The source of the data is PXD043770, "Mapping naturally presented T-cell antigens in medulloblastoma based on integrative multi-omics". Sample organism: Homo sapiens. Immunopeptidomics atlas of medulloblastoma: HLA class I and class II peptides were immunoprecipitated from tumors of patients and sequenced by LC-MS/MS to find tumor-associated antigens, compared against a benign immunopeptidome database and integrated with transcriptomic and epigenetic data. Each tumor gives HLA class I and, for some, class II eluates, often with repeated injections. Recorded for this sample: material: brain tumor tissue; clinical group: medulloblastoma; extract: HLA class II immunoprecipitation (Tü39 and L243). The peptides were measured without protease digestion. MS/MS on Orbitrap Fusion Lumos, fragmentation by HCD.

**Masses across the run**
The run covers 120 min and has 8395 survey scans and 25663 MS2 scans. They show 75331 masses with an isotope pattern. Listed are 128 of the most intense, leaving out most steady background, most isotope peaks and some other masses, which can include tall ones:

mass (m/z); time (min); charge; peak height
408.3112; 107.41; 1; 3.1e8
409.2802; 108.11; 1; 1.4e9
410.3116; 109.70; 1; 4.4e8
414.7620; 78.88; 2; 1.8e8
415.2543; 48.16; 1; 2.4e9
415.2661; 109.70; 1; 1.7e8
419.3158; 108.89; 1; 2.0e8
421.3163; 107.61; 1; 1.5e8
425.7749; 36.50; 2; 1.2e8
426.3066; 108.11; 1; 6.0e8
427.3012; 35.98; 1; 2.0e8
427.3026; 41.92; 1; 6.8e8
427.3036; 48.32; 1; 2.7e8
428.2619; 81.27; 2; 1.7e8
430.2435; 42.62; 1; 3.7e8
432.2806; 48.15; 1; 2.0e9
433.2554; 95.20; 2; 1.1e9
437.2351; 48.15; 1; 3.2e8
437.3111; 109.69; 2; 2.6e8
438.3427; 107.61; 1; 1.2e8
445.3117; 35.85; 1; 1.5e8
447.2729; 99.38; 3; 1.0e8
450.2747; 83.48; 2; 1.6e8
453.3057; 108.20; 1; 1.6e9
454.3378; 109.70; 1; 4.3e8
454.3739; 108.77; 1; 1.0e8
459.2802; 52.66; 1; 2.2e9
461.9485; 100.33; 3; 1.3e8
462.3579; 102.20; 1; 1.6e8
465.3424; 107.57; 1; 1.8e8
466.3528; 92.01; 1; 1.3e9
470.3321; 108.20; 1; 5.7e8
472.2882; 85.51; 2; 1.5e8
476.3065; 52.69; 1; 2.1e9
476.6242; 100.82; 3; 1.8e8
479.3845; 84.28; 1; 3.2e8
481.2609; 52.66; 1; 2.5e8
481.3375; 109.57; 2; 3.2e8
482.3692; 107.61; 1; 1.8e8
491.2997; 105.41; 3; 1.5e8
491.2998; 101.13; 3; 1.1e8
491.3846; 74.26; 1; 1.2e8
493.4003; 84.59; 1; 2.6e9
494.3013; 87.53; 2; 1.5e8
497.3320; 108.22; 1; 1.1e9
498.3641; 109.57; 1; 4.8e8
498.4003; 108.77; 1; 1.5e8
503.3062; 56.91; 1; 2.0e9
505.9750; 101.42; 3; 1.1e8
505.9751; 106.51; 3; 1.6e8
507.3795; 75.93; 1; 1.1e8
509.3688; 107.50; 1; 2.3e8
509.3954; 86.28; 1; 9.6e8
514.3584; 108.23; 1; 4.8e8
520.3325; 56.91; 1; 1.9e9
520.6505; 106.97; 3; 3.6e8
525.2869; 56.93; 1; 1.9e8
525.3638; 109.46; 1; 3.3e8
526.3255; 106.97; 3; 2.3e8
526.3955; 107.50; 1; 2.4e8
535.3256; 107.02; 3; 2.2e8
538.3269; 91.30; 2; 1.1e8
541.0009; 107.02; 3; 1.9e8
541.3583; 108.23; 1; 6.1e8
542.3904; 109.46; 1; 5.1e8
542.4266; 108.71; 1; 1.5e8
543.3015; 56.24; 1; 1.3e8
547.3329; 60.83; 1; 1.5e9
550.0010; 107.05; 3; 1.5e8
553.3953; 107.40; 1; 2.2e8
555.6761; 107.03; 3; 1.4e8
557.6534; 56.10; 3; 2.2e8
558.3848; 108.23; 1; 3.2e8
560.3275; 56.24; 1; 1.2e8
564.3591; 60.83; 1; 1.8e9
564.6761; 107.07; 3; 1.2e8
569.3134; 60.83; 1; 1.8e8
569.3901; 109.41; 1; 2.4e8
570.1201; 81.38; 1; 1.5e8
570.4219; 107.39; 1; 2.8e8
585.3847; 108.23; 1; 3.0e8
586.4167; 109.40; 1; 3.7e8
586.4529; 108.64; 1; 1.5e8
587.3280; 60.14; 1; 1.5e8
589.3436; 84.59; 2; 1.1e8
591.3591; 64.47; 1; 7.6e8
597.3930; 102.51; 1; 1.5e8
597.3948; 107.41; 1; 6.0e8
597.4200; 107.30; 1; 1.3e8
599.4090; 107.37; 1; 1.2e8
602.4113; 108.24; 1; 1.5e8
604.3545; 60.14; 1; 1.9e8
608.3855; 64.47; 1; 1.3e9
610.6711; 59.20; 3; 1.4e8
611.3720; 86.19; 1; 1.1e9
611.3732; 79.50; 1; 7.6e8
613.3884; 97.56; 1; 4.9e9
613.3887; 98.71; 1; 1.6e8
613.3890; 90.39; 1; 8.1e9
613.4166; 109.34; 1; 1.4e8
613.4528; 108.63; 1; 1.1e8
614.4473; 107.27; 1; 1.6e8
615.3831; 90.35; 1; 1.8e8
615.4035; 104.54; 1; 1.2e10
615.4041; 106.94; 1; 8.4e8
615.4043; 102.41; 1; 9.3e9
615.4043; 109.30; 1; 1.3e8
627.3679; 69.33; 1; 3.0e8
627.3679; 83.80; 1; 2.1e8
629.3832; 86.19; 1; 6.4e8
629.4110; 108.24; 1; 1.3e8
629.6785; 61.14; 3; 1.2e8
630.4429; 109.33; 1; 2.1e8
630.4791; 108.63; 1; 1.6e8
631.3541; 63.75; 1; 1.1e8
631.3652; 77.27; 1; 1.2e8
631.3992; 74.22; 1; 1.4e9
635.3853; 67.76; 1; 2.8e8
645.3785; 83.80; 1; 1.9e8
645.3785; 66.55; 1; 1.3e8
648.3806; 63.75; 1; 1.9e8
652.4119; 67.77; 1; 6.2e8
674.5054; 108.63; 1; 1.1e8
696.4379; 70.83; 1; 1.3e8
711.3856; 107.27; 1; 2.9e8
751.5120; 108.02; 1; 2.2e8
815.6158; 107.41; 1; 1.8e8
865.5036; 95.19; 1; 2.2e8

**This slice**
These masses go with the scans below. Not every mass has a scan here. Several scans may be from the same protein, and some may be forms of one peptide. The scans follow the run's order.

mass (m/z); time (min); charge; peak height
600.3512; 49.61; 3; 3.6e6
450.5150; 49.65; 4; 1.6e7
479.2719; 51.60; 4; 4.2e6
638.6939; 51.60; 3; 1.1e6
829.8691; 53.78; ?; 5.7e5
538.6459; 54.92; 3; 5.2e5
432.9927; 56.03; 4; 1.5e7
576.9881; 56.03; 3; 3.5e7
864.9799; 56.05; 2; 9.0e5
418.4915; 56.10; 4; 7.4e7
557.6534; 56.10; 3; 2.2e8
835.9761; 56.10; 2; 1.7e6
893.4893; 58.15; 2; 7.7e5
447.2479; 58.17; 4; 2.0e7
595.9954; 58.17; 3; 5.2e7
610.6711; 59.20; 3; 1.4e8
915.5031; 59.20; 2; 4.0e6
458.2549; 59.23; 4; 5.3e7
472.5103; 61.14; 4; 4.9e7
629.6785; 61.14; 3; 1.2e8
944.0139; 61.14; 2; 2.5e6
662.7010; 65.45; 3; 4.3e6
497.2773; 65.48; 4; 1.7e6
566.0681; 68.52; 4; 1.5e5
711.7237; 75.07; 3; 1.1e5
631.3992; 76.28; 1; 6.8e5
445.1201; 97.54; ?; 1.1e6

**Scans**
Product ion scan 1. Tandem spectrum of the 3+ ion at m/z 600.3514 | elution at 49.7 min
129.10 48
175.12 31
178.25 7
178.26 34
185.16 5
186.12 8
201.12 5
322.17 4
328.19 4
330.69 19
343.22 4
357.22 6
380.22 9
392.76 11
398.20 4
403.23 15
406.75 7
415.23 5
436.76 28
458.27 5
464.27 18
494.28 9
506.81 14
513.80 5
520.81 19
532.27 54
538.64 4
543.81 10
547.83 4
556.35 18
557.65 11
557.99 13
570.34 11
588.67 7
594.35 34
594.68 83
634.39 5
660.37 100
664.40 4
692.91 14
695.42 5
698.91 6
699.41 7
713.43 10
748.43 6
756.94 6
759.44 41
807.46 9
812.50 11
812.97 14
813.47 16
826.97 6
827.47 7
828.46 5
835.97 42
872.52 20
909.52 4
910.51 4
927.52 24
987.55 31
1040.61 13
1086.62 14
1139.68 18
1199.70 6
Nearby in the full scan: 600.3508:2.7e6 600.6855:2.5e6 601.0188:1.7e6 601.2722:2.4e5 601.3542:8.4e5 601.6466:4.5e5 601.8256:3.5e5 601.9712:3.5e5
Best hit: KGTQGKIVDLVKELDR
Match probability: 99%
From: Alpha-1-antitrypsin (SERPINA1, P01009)
Identified fragments:
175.12  y1
186.12  b2
322.17  y5-NH3++
328.19  internal IVD
330.69  y5++
357.22  b7++
380.22  y6++
398.20  b4-NH3
403.23  y3
406.75  b8++
415.23  b4
436.76  y7++
464.27  b9++
494.28  y8++
520.81  b10++
532.27  y4
538.64  y14+++
543.81  y9++
557.65  y15+++
557.99  y15+++ 13C
570.34  b11++
594.35  prec-H2O+++
594.68  prec-NH3+++
634.39  b12++
660.37  y5
664.40  y11++
692.91  y12++
695.42  b7-H2O
698.91  b13++
699.41  b13++ 13C
713.43  b7
748.43  y13-NH3++
756.94  y13++
759.44  y6
807.46  y14++
812.50  b8
812.97  b15++
813.47  b15++ 13C
826.97  y15-H2O++
827.47  y15-H2O++ 13C
835.97  y15++
872.52  y7
909.52  b9-H2O
910.51  b9-NH3
927.52  b9
987.55  y8
1040.61  b10
1086.62  y9
1139.68  b11
1199.70  y10

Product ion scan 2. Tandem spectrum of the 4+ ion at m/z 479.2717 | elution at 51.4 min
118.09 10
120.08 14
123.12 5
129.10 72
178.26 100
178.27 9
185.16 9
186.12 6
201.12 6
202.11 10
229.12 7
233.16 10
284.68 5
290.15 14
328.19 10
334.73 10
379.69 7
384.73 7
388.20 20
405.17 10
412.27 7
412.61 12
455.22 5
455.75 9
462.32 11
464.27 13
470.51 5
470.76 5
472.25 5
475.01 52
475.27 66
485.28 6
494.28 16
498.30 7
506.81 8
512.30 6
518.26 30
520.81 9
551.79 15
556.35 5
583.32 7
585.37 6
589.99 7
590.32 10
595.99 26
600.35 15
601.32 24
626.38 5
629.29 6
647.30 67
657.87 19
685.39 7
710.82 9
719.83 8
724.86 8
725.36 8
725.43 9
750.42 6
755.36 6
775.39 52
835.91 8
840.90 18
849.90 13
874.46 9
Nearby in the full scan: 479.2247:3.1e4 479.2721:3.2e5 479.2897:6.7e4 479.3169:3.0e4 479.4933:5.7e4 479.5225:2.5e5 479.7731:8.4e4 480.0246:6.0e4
Against scan 1, the neutral mass is about 115.03 Da heavier. Recurring here: scan 1's b2, b9++ and b10++. Shifted by that mass, divided by the ion's charge: that scan's y1 to 290.15 (y2 here), y3 to 518.26 (y4 here), y4 to 647.30 (y5 here), y5 to 775.39 (y6 here), y5++ to 388.20 (y6++ here).
Best hit: KGTQGKIVDLVKELDRD
Match probability: 99%
From: Alpha-1-antitrypsin (SERPINA1, P01009)
Identified fragments:
186.12  b2
201.12  internal DL-CO
229.12  internal DL
290.15  y2
328.19  internal IVD
379.69  y6-NH3++
388.20  y6++
405.17  y3
455.22  b5-NH3
455.75  b9-NH3++
464.27  b9++
472.25  b5
475.01  prec-NH3++++
475.27  prec-NH3++++ 13C
494.28  y8++
512.30  b10-NH3++
518.26  y4
520.81  b10++
551.79  y9++
583.32  b6-NH3
595.99  y16+++
600.35  b6
601.32  y10++
629.29  y5-H2O
647.30  y5
657.87  y11++
750.42  y13++
775.39  y6
874.46  y7

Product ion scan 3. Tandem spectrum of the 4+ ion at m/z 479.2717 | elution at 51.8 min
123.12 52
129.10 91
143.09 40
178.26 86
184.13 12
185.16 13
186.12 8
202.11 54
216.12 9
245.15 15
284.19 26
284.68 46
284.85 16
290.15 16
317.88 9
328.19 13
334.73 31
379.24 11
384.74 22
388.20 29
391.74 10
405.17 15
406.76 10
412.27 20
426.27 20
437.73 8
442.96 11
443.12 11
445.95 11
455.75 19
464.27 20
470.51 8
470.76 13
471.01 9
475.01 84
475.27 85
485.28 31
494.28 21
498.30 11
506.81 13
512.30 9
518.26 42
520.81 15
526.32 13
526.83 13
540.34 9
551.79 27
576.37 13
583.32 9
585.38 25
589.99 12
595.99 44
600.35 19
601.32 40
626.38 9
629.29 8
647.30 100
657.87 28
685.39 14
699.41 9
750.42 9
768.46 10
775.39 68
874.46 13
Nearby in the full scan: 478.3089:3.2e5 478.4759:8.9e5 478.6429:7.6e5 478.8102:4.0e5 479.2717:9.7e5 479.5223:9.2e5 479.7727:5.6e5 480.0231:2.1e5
Same precursor as scan 2 and at about the same time. The peaks in common include that scan's y6++, y7, y8++, y9++, y10++, y11++, y13++ and y16+++.
Best hit: KGTQGKIVDLVKELDRD
Match probability: 99%
From: Alpha-1-antitrypsin (SERPINA1, P01009)
Identified fragments:
186.12  b2
290.15  y2
328.19  internal IVD
388.20  y6++
405.17  y3
406.76  b8++
437.73  y7++
455.75  b9-NH3++
464.27  b9++
475.01  prec-NH3++++
475.27  prec-NH3++++ 13C
494.28  y8++
512.30  b10-NH3++
518.26  y4
520.81  b10++
551.79  y9++
583.32  b6-NH3
595.99  y16+++
600.35  b6
601.32  y10++
629.29  y5-H2O
647.30  y5
657.87  y11++
750.42  y13++
775.39  y6
874.46  y7

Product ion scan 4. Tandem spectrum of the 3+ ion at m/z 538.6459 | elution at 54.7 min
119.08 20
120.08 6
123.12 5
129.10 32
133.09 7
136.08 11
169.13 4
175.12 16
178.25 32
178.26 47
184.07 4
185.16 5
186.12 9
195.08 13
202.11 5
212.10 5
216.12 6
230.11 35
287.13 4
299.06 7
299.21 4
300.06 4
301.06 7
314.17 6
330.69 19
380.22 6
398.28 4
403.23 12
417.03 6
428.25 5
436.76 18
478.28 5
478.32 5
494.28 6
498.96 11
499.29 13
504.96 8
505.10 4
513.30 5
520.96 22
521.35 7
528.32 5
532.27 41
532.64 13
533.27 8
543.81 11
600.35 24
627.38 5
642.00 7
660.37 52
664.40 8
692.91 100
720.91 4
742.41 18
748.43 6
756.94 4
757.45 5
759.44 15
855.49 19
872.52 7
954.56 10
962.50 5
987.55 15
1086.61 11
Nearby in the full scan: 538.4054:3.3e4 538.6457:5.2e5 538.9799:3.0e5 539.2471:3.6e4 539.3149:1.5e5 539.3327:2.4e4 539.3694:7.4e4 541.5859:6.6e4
Relative to scan 1, the neutral mass is about 185.12 Da lighter. The peaks in common include that scan's y7++, y8, y8++, y9, y9++, y11++, y12++ and y13++. Shifted by that mass: that scan's b4 to 230.11 (b2 here), b7 to 528.32 (b5 here), b8 to 627.38 (b6 here), b9 to 742.41 (b7 here), b10 to 855.49 (b8 here).
Best hit: TQGKIVDLVKELDR
Match probability: 99%
From: Alpha-1-antitrypsin (SERPINA1, P01009)
Identified fragments:
175.12  y1
186.12  internal GK
212.10  b2-H2O
230.11  b2
287.13  b3
299.21  internal GKI
330.69  y5++
380.22  y6++
398.28  internal GKIV
403.23  y3
428.25  b8++
436.76  y7++
494.28  y8++
504.96  y13+++
528.32  b5
532.27  y4
532.64  prec-H2O+++
543.81  y9++
600.35  y10++
627.38  b6
660.37  y5
664.40  y11++
692.91  y12++
742.41  b7
748.43  y13-NH3++
756.94  y13++
757.45  y13++ 13C
759.44  y6
855.49  b8
872.52  y7
954.56  b9
987.55  y8
1086.61  y9

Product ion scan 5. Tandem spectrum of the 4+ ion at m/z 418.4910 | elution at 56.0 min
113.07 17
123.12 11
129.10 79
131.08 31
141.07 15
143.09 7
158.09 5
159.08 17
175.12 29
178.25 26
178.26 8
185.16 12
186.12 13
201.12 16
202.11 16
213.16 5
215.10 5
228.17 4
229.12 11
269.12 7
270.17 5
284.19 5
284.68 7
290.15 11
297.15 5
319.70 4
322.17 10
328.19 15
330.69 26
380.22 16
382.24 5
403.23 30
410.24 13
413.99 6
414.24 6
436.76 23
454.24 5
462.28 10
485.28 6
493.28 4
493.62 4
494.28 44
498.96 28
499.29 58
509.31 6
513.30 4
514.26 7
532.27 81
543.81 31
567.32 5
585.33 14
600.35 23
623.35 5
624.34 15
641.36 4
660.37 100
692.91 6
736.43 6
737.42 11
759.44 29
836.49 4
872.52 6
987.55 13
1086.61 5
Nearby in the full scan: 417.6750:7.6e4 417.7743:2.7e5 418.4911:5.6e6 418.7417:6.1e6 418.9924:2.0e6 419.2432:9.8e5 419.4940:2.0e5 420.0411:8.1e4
Relative to scan 4, this peptide measures about 57.02 Da heavier. Shared peaks include that scan's y7, y7++, y8, y8++, y9, y9++, y10++ and y12++. Moved by the same mass: that scan's b5 to 585.33 (b6 here).
Best hit: GTQGKIVDLVKELDR
Match probability: 99%
From: Alpha-1-antitrypsin (SERPINA1, P01009)
Identified fragments:
131.08  a2
141.07  b2-H2O
158.09  y1-NH3
159.08  b2
175.12  y1
185.16  internal IV-CO
186.12  internal GK
201.12  internal DL-CO
213.16  internal IV
215.10  internal VD
228.17  internal VK
229.12  internal DL
269.12  b3-H2O
290.15  y2
322.17  y5-NH3++
328.19  internal IVD
330.69  y5++
380.22  y6++
403.23  y3
413.99  prec-H2O++++
414.24  prec-NH3++++
436.76  y7++
454.24  b5-H2O
462.28  y12+++
494.28  y8++
514.26  y4-H2O
532.27  y4
543.81  y9++
567.32  b6-H2O
585.33  b6
600.35  y10++
660.37  y5
692.91  y12++
759.44  y6
872.52  y7
987.55  y8
1086.61  y9

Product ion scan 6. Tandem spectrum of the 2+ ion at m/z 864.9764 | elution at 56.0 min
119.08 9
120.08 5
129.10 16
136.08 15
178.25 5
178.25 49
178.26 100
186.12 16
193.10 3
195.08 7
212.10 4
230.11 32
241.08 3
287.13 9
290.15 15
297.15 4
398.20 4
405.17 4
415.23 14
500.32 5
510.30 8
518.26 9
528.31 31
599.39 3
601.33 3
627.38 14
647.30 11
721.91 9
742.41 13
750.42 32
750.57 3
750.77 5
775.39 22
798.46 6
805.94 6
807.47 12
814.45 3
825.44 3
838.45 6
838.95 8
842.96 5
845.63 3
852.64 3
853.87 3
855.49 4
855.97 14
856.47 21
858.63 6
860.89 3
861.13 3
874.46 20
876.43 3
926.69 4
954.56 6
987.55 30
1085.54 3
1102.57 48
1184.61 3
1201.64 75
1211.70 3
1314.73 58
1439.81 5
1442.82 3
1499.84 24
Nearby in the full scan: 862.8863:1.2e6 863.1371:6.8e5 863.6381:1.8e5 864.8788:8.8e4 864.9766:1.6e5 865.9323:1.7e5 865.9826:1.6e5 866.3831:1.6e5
Against scan 4, the neutral mass is about 115.02 Da heavier. The peaks in common include scan 4's b2, b3, b5, b6, b7, b8 and b9. Shifted by that mass: that scan's y1 to 290.15 (y2 here), y3 to 518.26 (y4 here), y4 to 647.30 (y5 here), y5 to 775.39 (y6 here), y6 to 874.46 (y7 here).
Best hit: TQGKIVDLVKELDRD
Match probability: 99%
From: Alpha-1-antitrypsin (SERPINA1, P01009)
Identified fragments:
186.12  internal GK
212.10  b2-H2O
230.11  b2
287.13  b3
290.15  y2
398.20  b4-NH3
405.17  y3
415.23  b4
500.32  a5
510.30  b5-H2O
518.26  y4
528.31  b5
599.39  a6
601.33  y10++
627.38  b6
647.30  y5
721.91  y12++
742.41  b7
750.42  y13++
775.39  y6
798.46  b14++
805.94  y14-NH3++
814.45  y14++
855.49  b8
855.97  prec-H2O++
856.47  prec-H2O++ 13C
874.46  y7
954.56  b9
987.55  y8
1085.54  y9-NH3
1102.57  y9
1184.61  y10-NH3
1201.64  y10
1211.70  b11
1314.73  y11
1439.81  b13
1442.82  y12
1499.84  y13

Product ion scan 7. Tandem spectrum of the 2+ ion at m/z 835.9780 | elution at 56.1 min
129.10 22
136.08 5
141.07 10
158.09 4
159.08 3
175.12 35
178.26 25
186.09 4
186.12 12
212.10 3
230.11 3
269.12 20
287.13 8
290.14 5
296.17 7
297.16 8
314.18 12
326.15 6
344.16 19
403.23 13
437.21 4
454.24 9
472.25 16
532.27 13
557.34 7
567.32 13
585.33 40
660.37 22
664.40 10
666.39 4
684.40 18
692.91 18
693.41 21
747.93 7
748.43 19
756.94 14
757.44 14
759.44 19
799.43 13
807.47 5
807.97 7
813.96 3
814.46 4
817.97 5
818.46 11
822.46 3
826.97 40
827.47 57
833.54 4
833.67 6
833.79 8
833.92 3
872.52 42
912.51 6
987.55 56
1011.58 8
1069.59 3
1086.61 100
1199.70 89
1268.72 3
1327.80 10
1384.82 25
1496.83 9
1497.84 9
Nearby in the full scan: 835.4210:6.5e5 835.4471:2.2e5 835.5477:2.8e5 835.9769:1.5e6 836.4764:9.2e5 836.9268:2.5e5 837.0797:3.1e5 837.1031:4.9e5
The same neutral mass as scan 5, at another charge and at about the same time. Shared peaks include that scan's y3, y4, y5, y6, y7, y8, y9 and y12++.
Best hit: GTQGKIVDLVKELDR
Match probability: 99%
From: Alpha-1-antitrypsin (SERPINA1, P01009)
Identified fragments:
141.07  b2-H2O
158.09  y1-NH3
159.08  b2
175.12  y1
186.09  internal QG
186.12  internal GK
212.10  internal TQ-H2O
230.11  internal TQ
269.12  b3-H2O
287.13  b3
290.14  y2
314.18  internal QGK
326.15  b4-H2O
344.16  b4
403.23  y3
454.24  b5-H2O
472.25  b5
532.27  y4
557.34  a6
567.32  b6-H2O
585.33  b6
660.37  y5
664.40  y11++
666.39  b7-H2O
684.40  b7
692.91  y12++
693.41  y12++ 13C
747.93  y13-H2O++
748.43  y13-NH3++
756.94  y13++
757.44  y13++ 13C
759.44  y6
799.43  b8
807.47  y14++
807.97  y14++ 13C
826.97  prec-H2O++
827.47  prec-H2O++ 13C
872.52  y7
912.51  b9
987.55  y8
1011.58  b10
1069.59  y9-NH3
1086.61  y9
1199.70  y10
1268.72  b12
1327.80  y11
1384.82  y12
1496.83  b14
1497.84  b14 13C

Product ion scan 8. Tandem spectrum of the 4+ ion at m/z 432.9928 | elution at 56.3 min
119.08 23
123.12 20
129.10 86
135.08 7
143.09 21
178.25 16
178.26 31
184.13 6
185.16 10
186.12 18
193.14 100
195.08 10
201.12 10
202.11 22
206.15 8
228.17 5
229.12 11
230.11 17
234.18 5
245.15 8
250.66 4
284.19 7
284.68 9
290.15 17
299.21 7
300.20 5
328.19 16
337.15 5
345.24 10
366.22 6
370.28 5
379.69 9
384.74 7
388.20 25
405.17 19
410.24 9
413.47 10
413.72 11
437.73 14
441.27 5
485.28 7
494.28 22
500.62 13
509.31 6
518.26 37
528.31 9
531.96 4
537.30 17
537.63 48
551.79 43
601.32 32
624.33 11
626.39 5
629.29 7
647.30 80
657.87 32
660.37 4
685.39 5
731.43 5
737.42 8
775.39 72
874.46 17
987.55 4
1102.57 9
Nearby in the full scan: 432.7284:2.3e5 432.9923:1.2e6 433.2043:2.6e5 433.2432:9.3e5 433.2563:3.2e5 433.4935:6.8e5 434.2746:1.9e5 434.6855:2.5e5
Same neutral mass as scan 6, at another charge and at about the same time. Shared peaks include that scan's y3, y4, y5, y6, y7, y8, y9 and y10++.
Best hit: TQGKIVDLVKELDRD
Match probability: 99%
From: Alpha-1-antitrypsin (SERPINA1, P01009)
Identified fragments:
186.12  internal GK
201.12  internal DL-CO
228.17  internal VK
229.12  internal DL
230.11  b2
290.15  y2
299.21  internal GKI
328.19  internal IVD
379.69  y6-NH3++
388.20  y6++
405.17  y3
437.73  y7++
441.27  internal IVDL
494.28  y8++
500.62  y13+++
518.26  y4
528.31  b5
551.79  y9++
601.32  y10++
629.29  y5-H2O
647.30  y5
657.87  y11++
775.39  y6
874.46  y7
987.55  y8
1102.57  y9

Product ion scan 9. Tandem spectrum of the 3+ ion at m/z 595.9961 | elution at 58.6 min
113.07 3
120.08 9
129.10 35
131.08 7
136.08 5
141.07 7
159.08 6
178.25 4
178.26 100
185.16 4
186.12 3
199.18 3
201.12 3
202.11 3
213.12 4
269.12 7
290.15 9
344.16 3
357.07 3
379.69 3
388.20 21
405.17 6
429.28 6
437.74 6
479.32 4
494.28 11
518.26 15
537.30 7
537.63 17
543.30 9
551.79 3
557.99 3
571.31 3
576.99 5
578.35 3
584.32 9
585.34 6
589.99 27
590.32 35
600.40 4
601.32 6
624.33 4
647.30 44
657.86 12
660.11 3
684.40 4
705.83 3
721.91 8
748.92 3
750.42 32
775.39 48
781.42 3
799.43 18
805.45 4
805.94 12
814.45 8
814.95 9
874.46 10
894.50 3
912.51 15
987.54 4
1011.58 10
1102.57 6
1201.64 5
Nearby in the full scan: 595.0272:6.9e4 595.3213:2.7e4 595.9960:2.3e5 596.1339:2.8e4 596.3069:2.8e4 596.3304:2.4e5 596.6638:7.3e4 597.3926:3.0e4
Against scan 8, the neutral mass is about 57.02 Da heavier. Recurring here: that scan's y7, y7++, y8, y8++, y9, y9++, y10++ and y11++. Moved by the same mass: that scan's b5 to 585.34 (b6 here).
Best hit: GTQGKIVDLVKELDRD
Match probability: 99%
From: Alpha-1-antitrypsin (SERPINA1, P01009)
Identified fragments:
131.08  a2
141.07  b2-H2O
159.08  b2
186.12  internal GK
269.12  b3-H2O
290.15  y2
344.16  b4
379.69  y6-NH3++
388.20  y6++
405.17  y3
437.74  y7++
494.28  y8++
518.26  y4
543.30  y14+++
551.79  y9++
576.99  y15+++
585.34  b6
589.99  prec-H2O+++
590.32  prec-NH3+++
601.32  y10++
647.30  y5
657.86  y11++
684.40  b7
721.91  y12++
748.92  b14++
750.42  y13++
775.39  y6
781.42  b8-H2O
799.43  b8
805.45  y14-H2O++
805.94  y14-NH3++
814.45  y14++
814.95  y14++ 13C
874.46  y7
894.50  b9-H2O
912.51  b9
987.54  y8
1011.58  b10
1102.57  y9
1201.64  y10

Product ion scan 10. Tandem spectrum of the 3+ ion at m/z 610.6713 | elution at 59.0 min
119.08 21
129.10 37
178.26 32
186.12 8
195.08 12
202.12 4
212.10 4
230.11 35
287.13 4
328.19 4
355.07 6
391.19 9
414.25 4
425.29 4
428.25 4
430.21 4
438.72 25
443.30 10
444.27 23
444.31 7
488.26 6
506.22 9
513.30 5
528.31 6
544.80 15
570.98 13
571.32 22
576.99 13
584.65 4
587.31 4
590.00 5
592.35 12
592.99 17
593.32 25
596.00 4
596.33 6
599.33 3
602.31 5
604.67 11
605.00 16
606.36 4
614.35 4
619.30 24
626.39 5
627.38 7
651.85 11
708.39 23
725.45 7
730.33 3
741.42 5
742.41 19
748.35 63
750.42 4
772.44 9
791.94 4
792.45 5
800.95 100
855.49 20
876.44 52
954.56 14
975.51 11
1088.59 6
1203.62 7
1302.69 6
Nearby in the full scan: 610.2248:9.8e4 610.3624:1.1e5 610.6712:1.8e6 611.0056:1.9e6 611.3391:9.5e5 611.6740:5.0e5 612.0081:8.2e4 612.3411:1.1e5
Against scan 8, this peptide measures about 101.05 Da heavier. The peaks in common include that scan's b2 and b5. Moved by the same mass: scan 8's y2 to 391.19 (y3 here), y3 to 506.22 (y4 here), y4 to 619.30 (y5 here), y5 to 748.35 (y6 here), y6 to 876.44 (y7 here).
Best hit: TQGKIVDLVKELDRDT
Match probability: 99%
From: Alpha-1-antitrypsin (SERPINA1, P01009)
Identified fragments:
186.12  internal GK
202.12  a2
212.10  b2-H2O
230.11  b2
287.13  b3
328.19  internal IVD
391.19  y3
428.25  b8++
430.21  y7-NH3++
438.72  y7++
488.26  y8++
506.22  y4
528.31  b5
544.80  y9++
576.99  y15+++
602.31  y10++
604.67  prec-H2O+++
605.00  prec-NH3+++
606.36  b11++
619.30  y5
627.38  b6
651.85  y11++
708.39  y12++
730.33  y6-H2O
742.41  b7
748.35  y6
772.44  y13++
791.94  y14-H2O++
792.45  y14-H2O++ 13C
800.95  y14++
855.49  b8
876.44  y7
954.56  b9
975.51  y8
1088.59  y9
1203.62  y10
1302.69  y11

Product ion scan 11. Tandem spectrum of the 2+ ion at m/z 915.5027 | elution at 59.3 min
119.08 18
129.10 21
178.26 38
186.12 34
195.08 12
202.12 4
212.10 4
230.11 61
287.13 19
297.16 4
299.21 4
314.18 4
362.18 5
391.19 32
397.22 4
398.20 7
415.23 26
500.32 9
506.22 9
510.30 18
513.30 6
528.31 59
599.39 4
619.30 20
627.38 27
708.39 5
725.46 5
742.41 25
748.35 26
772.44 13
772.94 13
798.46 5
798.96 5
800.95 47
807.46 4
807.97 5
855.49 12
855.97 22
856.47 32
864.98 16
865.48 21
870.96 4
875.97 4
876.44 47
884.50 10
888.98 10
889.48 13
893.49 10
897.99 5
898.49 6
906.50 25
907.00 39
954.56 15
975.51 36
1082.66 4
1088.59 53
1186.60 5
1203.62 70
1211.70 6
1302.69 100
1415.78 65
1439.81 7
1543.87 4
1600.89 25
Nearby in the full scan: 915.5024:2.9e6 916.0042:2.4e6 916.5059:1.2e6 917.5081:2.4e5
The same neutral mass as scan 10, at another charge and at about the same time. The peaks in common include that scan's y7, y8, y9, y10, y11, y12++, y13++ and y14++.
Best hit: TQGKIVDLVKELDRDT
Match probability: 99%
From: Alpha-1-antitrypsin (SERPINA1, P01009)
Identified fragments:
186.12  internal GK
202.12  a2
212.10  b2-H2O
230.11  b2
287.13  b3
299.21  internal GKI
314.18  internal QGK
391.19  y3
397.22  b4-H2O
398.20  b4-NH3
415.23  b4
500.32  a5
506.22  y4
510.30  b5-H2O
528.31  b5
599.39  a6
619.30  y5
627.38  b6
708.39  y12++
742.41  b7
748.35  y6
772.44  y13++
772.94  y13++ 13C
798.46  b14++
798.96  b14++ 13C
800.95  y14++
855.49  b8
855.97  b15++
856.47  b15++ 13C
864.98  y15++
865.48  y15++ 13C
876.44  y7
906.50  prec-H2O++
907.00  prec-NH3++
954.56  b9
975.51  y8
1082.66  b10
1088.59  y9
1186.60  y10-NH3
1203.62  y10
1211.70  b11
1302.69  y11
1415.78  y12
1439.81  b13
1543.87  y13
1600.89  y14

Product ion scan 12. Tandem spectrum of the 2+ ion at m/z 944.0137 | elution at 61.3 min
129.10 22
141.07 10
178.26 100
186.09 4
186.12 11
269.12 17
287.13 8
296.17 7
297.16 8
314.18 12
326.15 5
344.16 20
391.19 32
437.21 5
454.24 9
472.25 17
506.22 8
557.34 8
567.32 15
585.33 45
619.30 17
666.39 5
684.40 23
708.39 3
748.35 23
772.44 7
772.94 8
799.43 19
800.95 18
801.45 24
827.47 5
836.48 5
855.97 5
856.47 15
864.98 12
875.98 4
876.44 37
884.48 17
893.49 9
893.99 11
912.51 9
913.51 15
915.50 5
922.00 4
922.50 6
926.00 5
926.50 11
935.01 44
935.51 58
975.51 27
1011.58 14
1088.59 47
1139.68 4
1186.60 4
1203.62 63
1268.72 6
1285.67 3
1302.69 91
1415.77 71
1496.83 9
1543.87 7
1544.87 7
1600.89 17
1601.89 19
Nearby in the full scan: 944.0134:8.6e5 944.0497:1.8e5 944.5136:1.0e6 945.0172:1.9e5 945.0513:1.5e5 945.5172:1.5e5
Relative to scan 10, the neutral mass is about 57.02 Da heavier. Recurring here: scan 10's y7, y8, y9, y10, y11, y12++, y13++ and y14++. Shifted by that mass: that scan's b2 to 287.13 (b3 here), b3 to 344.16 (b4 here), b5 to 585.33 (b6 here), b6 to 684.40 (b7 here), b7 to 799.43 (b8 here).
Best hit: GTQGKIVDLVKELDRDT
Match probability: 99%
From: Alpha-1-antitrypsin (SERPINA1, P01009)
Identified fragments:
141.07  b2-H2O
186.09  internal QG
186.12  internal GK
269.12  b3-H2O
287.13  b3
314.18  internal QGK
326.15  b4-H2O
344.16  b4
391.19  y3
454.24  b5-H2O
472.25  b5
506.22  y4
557.34  a6
567.32  b6-H2O
585.33  b6
619.30  y5
666.39  b7-H2O
684.40  b7
708.39  y12++
748.35  y6
772.44  y13++
772.94  y13++ 13C
799.43  b8
800.95  y14++
801.45  y14++ 13C
855.97  y15-H2O++
856.47  y15-NH3++
864.98  y15++
875.98  b16-NH3++
876.44  y7
884.48  b16++
912.51  b9
915.50  y16++
935.01  prec-H2O++
935.51  prec-NH3++
975.51  y8
1011.58  b10
1088.59  y9
1139.68  b11
1186.60  y10-NH3
1203.62  y10
1268.72  b12
1285.67  y11-NH3
1302.69  y11
1415.77  y12
1496.83  b14
1543.87  y13
1544.87  y13 13C
1600.89  y14
1601.89  y14 13C

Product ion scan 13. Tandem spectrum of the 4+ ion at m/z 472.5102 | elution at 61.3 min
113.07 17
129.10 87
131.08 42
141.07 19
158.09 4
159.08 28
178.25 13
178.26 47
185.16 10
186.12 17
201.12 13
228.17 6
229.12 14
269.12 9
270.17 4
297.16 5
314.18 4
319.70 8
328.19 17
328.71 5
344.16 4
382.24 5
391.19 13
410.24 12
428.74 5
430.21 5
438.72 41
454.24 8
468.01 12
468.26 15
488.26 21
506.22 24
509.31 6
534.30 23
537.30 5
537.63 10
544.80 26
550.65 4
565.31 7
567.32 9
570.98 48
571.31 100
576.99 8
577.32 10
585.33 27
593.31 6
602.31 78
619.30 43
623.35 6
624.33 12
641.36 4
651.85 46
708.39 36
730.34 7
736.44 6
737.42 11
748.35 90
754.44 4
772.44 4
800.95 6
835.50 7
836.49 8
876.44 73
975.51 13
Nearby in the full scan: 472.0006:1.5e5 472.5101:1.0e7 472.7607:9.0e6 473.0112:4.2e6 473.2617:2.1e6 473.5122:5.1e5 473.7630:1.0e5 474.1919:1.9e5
Same neutral mass as scan 12, in a different charge state and at about the same time. Recurring here: that scan's y4, y5, y6, y7, y8, y12++, y13++ and y14++.
Best hit: GTQGKIVDLVKELDRDT
Match probability: 99%
From: Alpha-1-antitrypsin (SERPINA1, P01009)
Identified fragments:
131.08  a2
141.07  b2-H2O
159.08  b2
186.12  internal GK
201.12  internal DL-CO
228.17  internal VK
229.12  internal DL
269.12  b3-H2O
314.18  internal QGK
328.19  internal IVD
344.16  b4
391.19  y3
430.21  y7-NH3++
438.72  y7++
454.24  b5-H2O
468.01  prec-H2O++++
468.26  prec-NH3++++
488.26  y8++
506.22  y4
534.30  y14+++
544.80  y9++
567.32  b6-H2O
576.99  y15+++
577.32  y15+++ 13C
585.33  b6
593.31  y10-H2O++
602.31  y10++
619.30  y5
651.85  y11++
708.39  y12++
730.34  y6-H2O
748.35  y6
772.44  y13++
800.95  y14++
876.44  y7
975.51  y8

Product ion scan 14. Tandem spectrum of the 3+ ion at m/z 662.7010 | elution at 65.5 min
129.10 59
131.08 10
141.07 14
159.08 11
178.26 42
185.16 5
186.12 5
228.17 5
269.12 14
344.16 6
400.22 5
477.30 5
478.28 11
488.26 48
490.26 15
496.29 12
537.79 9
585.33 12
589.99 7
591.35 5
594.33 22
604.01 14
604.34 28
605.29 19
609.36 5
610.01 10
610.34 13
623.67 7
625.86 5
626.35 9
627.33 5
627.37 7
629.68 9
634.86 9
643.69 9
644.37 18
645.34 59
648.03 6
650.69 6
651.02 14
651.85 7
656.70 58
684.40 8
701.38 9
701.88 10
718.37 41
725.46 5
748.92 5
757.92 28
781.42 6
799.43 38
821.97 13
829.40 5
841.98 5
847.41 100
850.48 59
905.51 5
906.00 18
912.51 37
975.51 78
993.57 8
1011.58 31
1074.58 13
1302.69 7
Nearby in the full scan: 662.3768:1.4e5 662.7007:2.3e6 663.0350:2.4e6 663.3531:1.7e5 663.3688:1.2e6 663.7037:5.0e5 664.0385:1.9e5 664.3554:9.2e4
Against scan 12, the neutral mass is about 99.07 Da heavier. Shared peaks include that scan's b4, b6, b7, b8, b9 and b10. Moved by the same mass: scan 12's y3 to 490.26 (y4 here), y4 to 605.29 (y5 here), y5 to 718.37 (y6 here), y6 to 847.41 (y7 here), y7 to 975.51 (y8 here).
Best hit: GTQGKIVDLVKELDRDTV
Match probability: 99%
From: Alpha-1-antitrypsin (SERPINA1, P01009)
Identified fragments:
131.08  a2
141.07  b2-H2O
159.08  b2
186.12  internal GK
228.17  internal VK
269.12  b3-H2O
344.16  b4
400.22  b8++
488.26  y8++
490.26  y4
537.79  y9++
585.33  b6
594.33  y10++
605.29  y5
610.01  y16+++
610.34  y16+++ 13C
625.86  b12-H2O++
626.35  b12-NH3++
634.86  b12++
643.69  y17+++
651.85  y11++
656.70  prec-H2O+++
684.40  b7
701.38  y12++
701.88  y12++ 13C
718.37  y6
748.92  b14++
757.92  y13++
781.42  b8-H2O
799.43  b8
821.97  y14++
829.40  y7-H2O
841.98  y15-NH3++
847.41  y7
850.48  y15++
905.51  y16-H2O++
906.00  y16-NH3++
912.51  b9
975.51  y8
993.57  b10-H2O
1011.58  b10
1074.58  y9
1302.69  y11

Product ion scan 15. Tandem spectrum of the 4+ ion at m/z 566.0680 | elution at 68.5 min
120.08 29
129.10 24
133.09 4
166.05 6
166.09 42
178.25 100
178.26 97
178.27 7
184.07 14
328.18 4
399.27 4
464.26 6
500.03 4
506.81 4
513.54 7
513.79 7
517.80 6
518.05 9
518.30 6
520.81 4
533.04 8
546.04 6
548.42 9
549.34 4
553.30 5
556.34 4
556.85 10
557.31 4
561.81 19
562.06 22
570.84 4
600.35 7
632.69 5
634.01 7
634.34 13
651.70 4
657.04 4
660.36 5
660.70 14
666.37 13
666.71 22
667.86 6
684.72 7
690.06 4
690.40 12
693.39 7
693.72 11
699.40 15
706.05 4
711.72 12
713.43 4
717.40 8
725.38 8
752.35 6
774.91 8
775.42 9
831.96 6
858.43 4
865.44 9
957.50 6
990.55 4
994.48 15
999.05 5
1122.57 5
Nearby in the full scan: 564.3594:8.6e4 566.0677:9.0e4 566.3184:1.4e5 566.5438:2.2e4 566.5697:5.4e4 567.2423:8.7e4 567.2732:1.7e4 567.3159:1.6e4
Compared with scan 2, this peptide measures about 347.19 Da heavier. The peaks in common include that scan's b6, b9++ and b10++. Moved by the same mass, divided by the ion's charge: scan 2's y3 to 752.35 (y6 here), y4 to 865.44 (y7 here), y5 to 994.48 (y8 here), y6 to 1122.57 (y9 here), y8++ to 667.86 (y11++ here).
Best hit: KGTQGKIVDLVKELDRDTVF
Match probability: 99%
From: Alpha-1-antitrypsin (SERPINA1, P01009)
Identified fragments:
120.08  immonium F
166.09  y1
328.18  internal IVD
464.26  b9++
520.81  b10++
561.81  prec-NH3++++
562.06  prec-NH3++++ 13C
600.35  b6
632.69  b17+++
666.37  b18+++
666.71  b18+++ 13C
667.86  y11++
690.40  b13-NH3++
699.40  b19+++
711.72  y19+++
713.43  b7
725.38  y12++
752.35  y6
774.91  y13++
775.42  y13++ 13C
865.44  y7
990.55  b18-NH3++
994.48  y8
999.05  b18++
1122.57  y9

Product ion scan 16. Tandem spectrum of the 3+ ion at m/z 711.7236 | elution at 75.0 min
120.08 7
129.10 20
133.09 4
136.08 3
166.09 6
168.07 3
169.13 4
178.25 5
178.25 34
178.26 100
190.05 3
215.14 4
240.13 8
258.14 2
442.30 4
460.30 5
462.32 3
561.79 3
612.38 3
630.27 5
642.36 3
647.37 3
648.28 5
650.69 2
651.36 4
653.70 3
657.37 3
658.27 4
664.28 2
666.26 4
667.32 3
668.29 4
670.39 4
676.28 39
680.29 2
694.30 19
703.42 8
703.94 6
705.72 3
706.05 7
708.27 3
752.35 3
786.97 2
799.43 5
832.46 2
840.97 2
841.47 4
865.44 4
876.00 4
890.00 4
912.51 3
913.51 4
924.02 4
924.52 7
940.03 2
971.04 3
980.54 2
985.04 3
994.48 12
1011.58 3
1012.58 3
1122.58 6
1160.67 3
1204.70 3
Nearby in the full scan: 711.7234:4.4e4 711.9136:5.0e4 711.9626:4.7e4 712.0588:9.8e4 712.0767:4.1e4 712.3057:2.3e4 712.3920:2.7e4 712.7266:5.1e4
Relative to scan 15, this peptide measures about 128.09 Da lighter. Shared peaks include that scan's y1, y6, y7, y8 and y9.
Best hit: GTQGKIVDLVKELDRDTVF
Match probability: 90%
From: Alpha-1-antitrypsin (SERPINA1, P01009)
Identified fragments:
120.08  immonium F
166.09  y1
561.79  y9++
705.72  prec-H2O+++
706.05  prec-NH3+++
752.35  y6
799.43  b8
865.44  y7
912.51  b9
924.02  y16++
924.52  y16++ 13C
994.48  y8
1011.58  b10
1012.58  b10 13C
1122.58  y9

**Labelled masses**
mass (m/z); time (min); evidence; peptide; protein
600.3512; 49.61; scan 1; KGTQGKIVDLVKELDR; SERPINA1
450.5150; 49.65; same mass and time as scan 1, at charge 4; KGTQGKIVDLVKELDR; SERPINA1
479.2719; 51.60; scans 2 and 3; KGTQGKIVDLVKELDRD; SERPINA1
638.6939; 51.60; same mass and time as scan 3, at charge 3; KGTQGKIVDLVKELDRD; SERPINA1
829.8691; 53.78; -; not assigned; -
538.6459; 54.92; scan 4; TQGKIVDLVKELDR; SERPINA1
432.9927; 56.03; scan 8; TQGKIVDLVKELDRD; SERPINA1
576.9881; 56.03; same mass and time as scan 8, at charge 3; TQGKIVDLVKELDRD; SERPINA1
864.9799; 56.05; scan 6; TQGKIVDLVKELDRD; SERPINA1
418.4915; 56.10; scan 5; GTQGKIVDLVKELDR; SERPINA1
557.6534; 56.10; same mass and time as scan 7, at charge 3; GTQGKIVDLVKELDR; SERPINA1
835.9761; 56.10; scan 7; GTQGKIVDLVKELDR; SERPINA1
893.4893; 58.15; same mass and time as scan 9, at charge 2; GTQGKIVDLVKELDRD; SERPINA1
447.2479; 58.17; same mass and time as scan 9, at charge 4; GTQGKIVDLVKELDRD; SERPINA1
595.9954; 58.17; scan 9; GTQGKIVDLVKELDRD; SERPINA1
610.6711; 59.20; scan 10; TQGKIVDLVKELDRDT; SERPINA1
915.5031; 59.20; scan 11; TQGKIVDLVKELDRDT; SERPINA1
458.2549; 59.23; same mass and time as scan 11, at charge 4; TQGKIVDLVKELDRDT; SERPINA1
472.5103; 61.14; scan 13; GTQGKIVDLVKELDRDT; SERPINA1
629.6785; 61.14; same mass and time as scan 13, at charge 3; GTQGKIVDLVKELDRDT; SERPINA1
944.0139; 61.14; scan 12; GTQGKIVDLVKELDRDT; SERPINA1
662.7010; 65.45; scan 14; GTQGKIVDLVKELDRDTV; SERPINA1
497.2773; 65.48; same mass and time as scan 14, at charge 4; GTQGKIVDLVKELDRDTV; SERPINA1
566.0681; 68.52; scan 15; KGTQGKIVDLVKELDRDTVF; SERPINA1
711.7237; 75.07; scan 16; GTQGKIVDLVKELDRDTVF; SERPINA1
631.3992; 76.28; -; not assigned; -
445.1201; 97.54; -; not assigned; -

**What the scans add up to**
- Scans 1, 2, 3, 4, 5, 6, 7, 8, 9, 10, 11, 12, 13, 14, 15 and 16: 11 peptides of Alpha-1-antitrypsin (SERPINA1, P01009). These scans cover residues 187-206 of its 418 residues.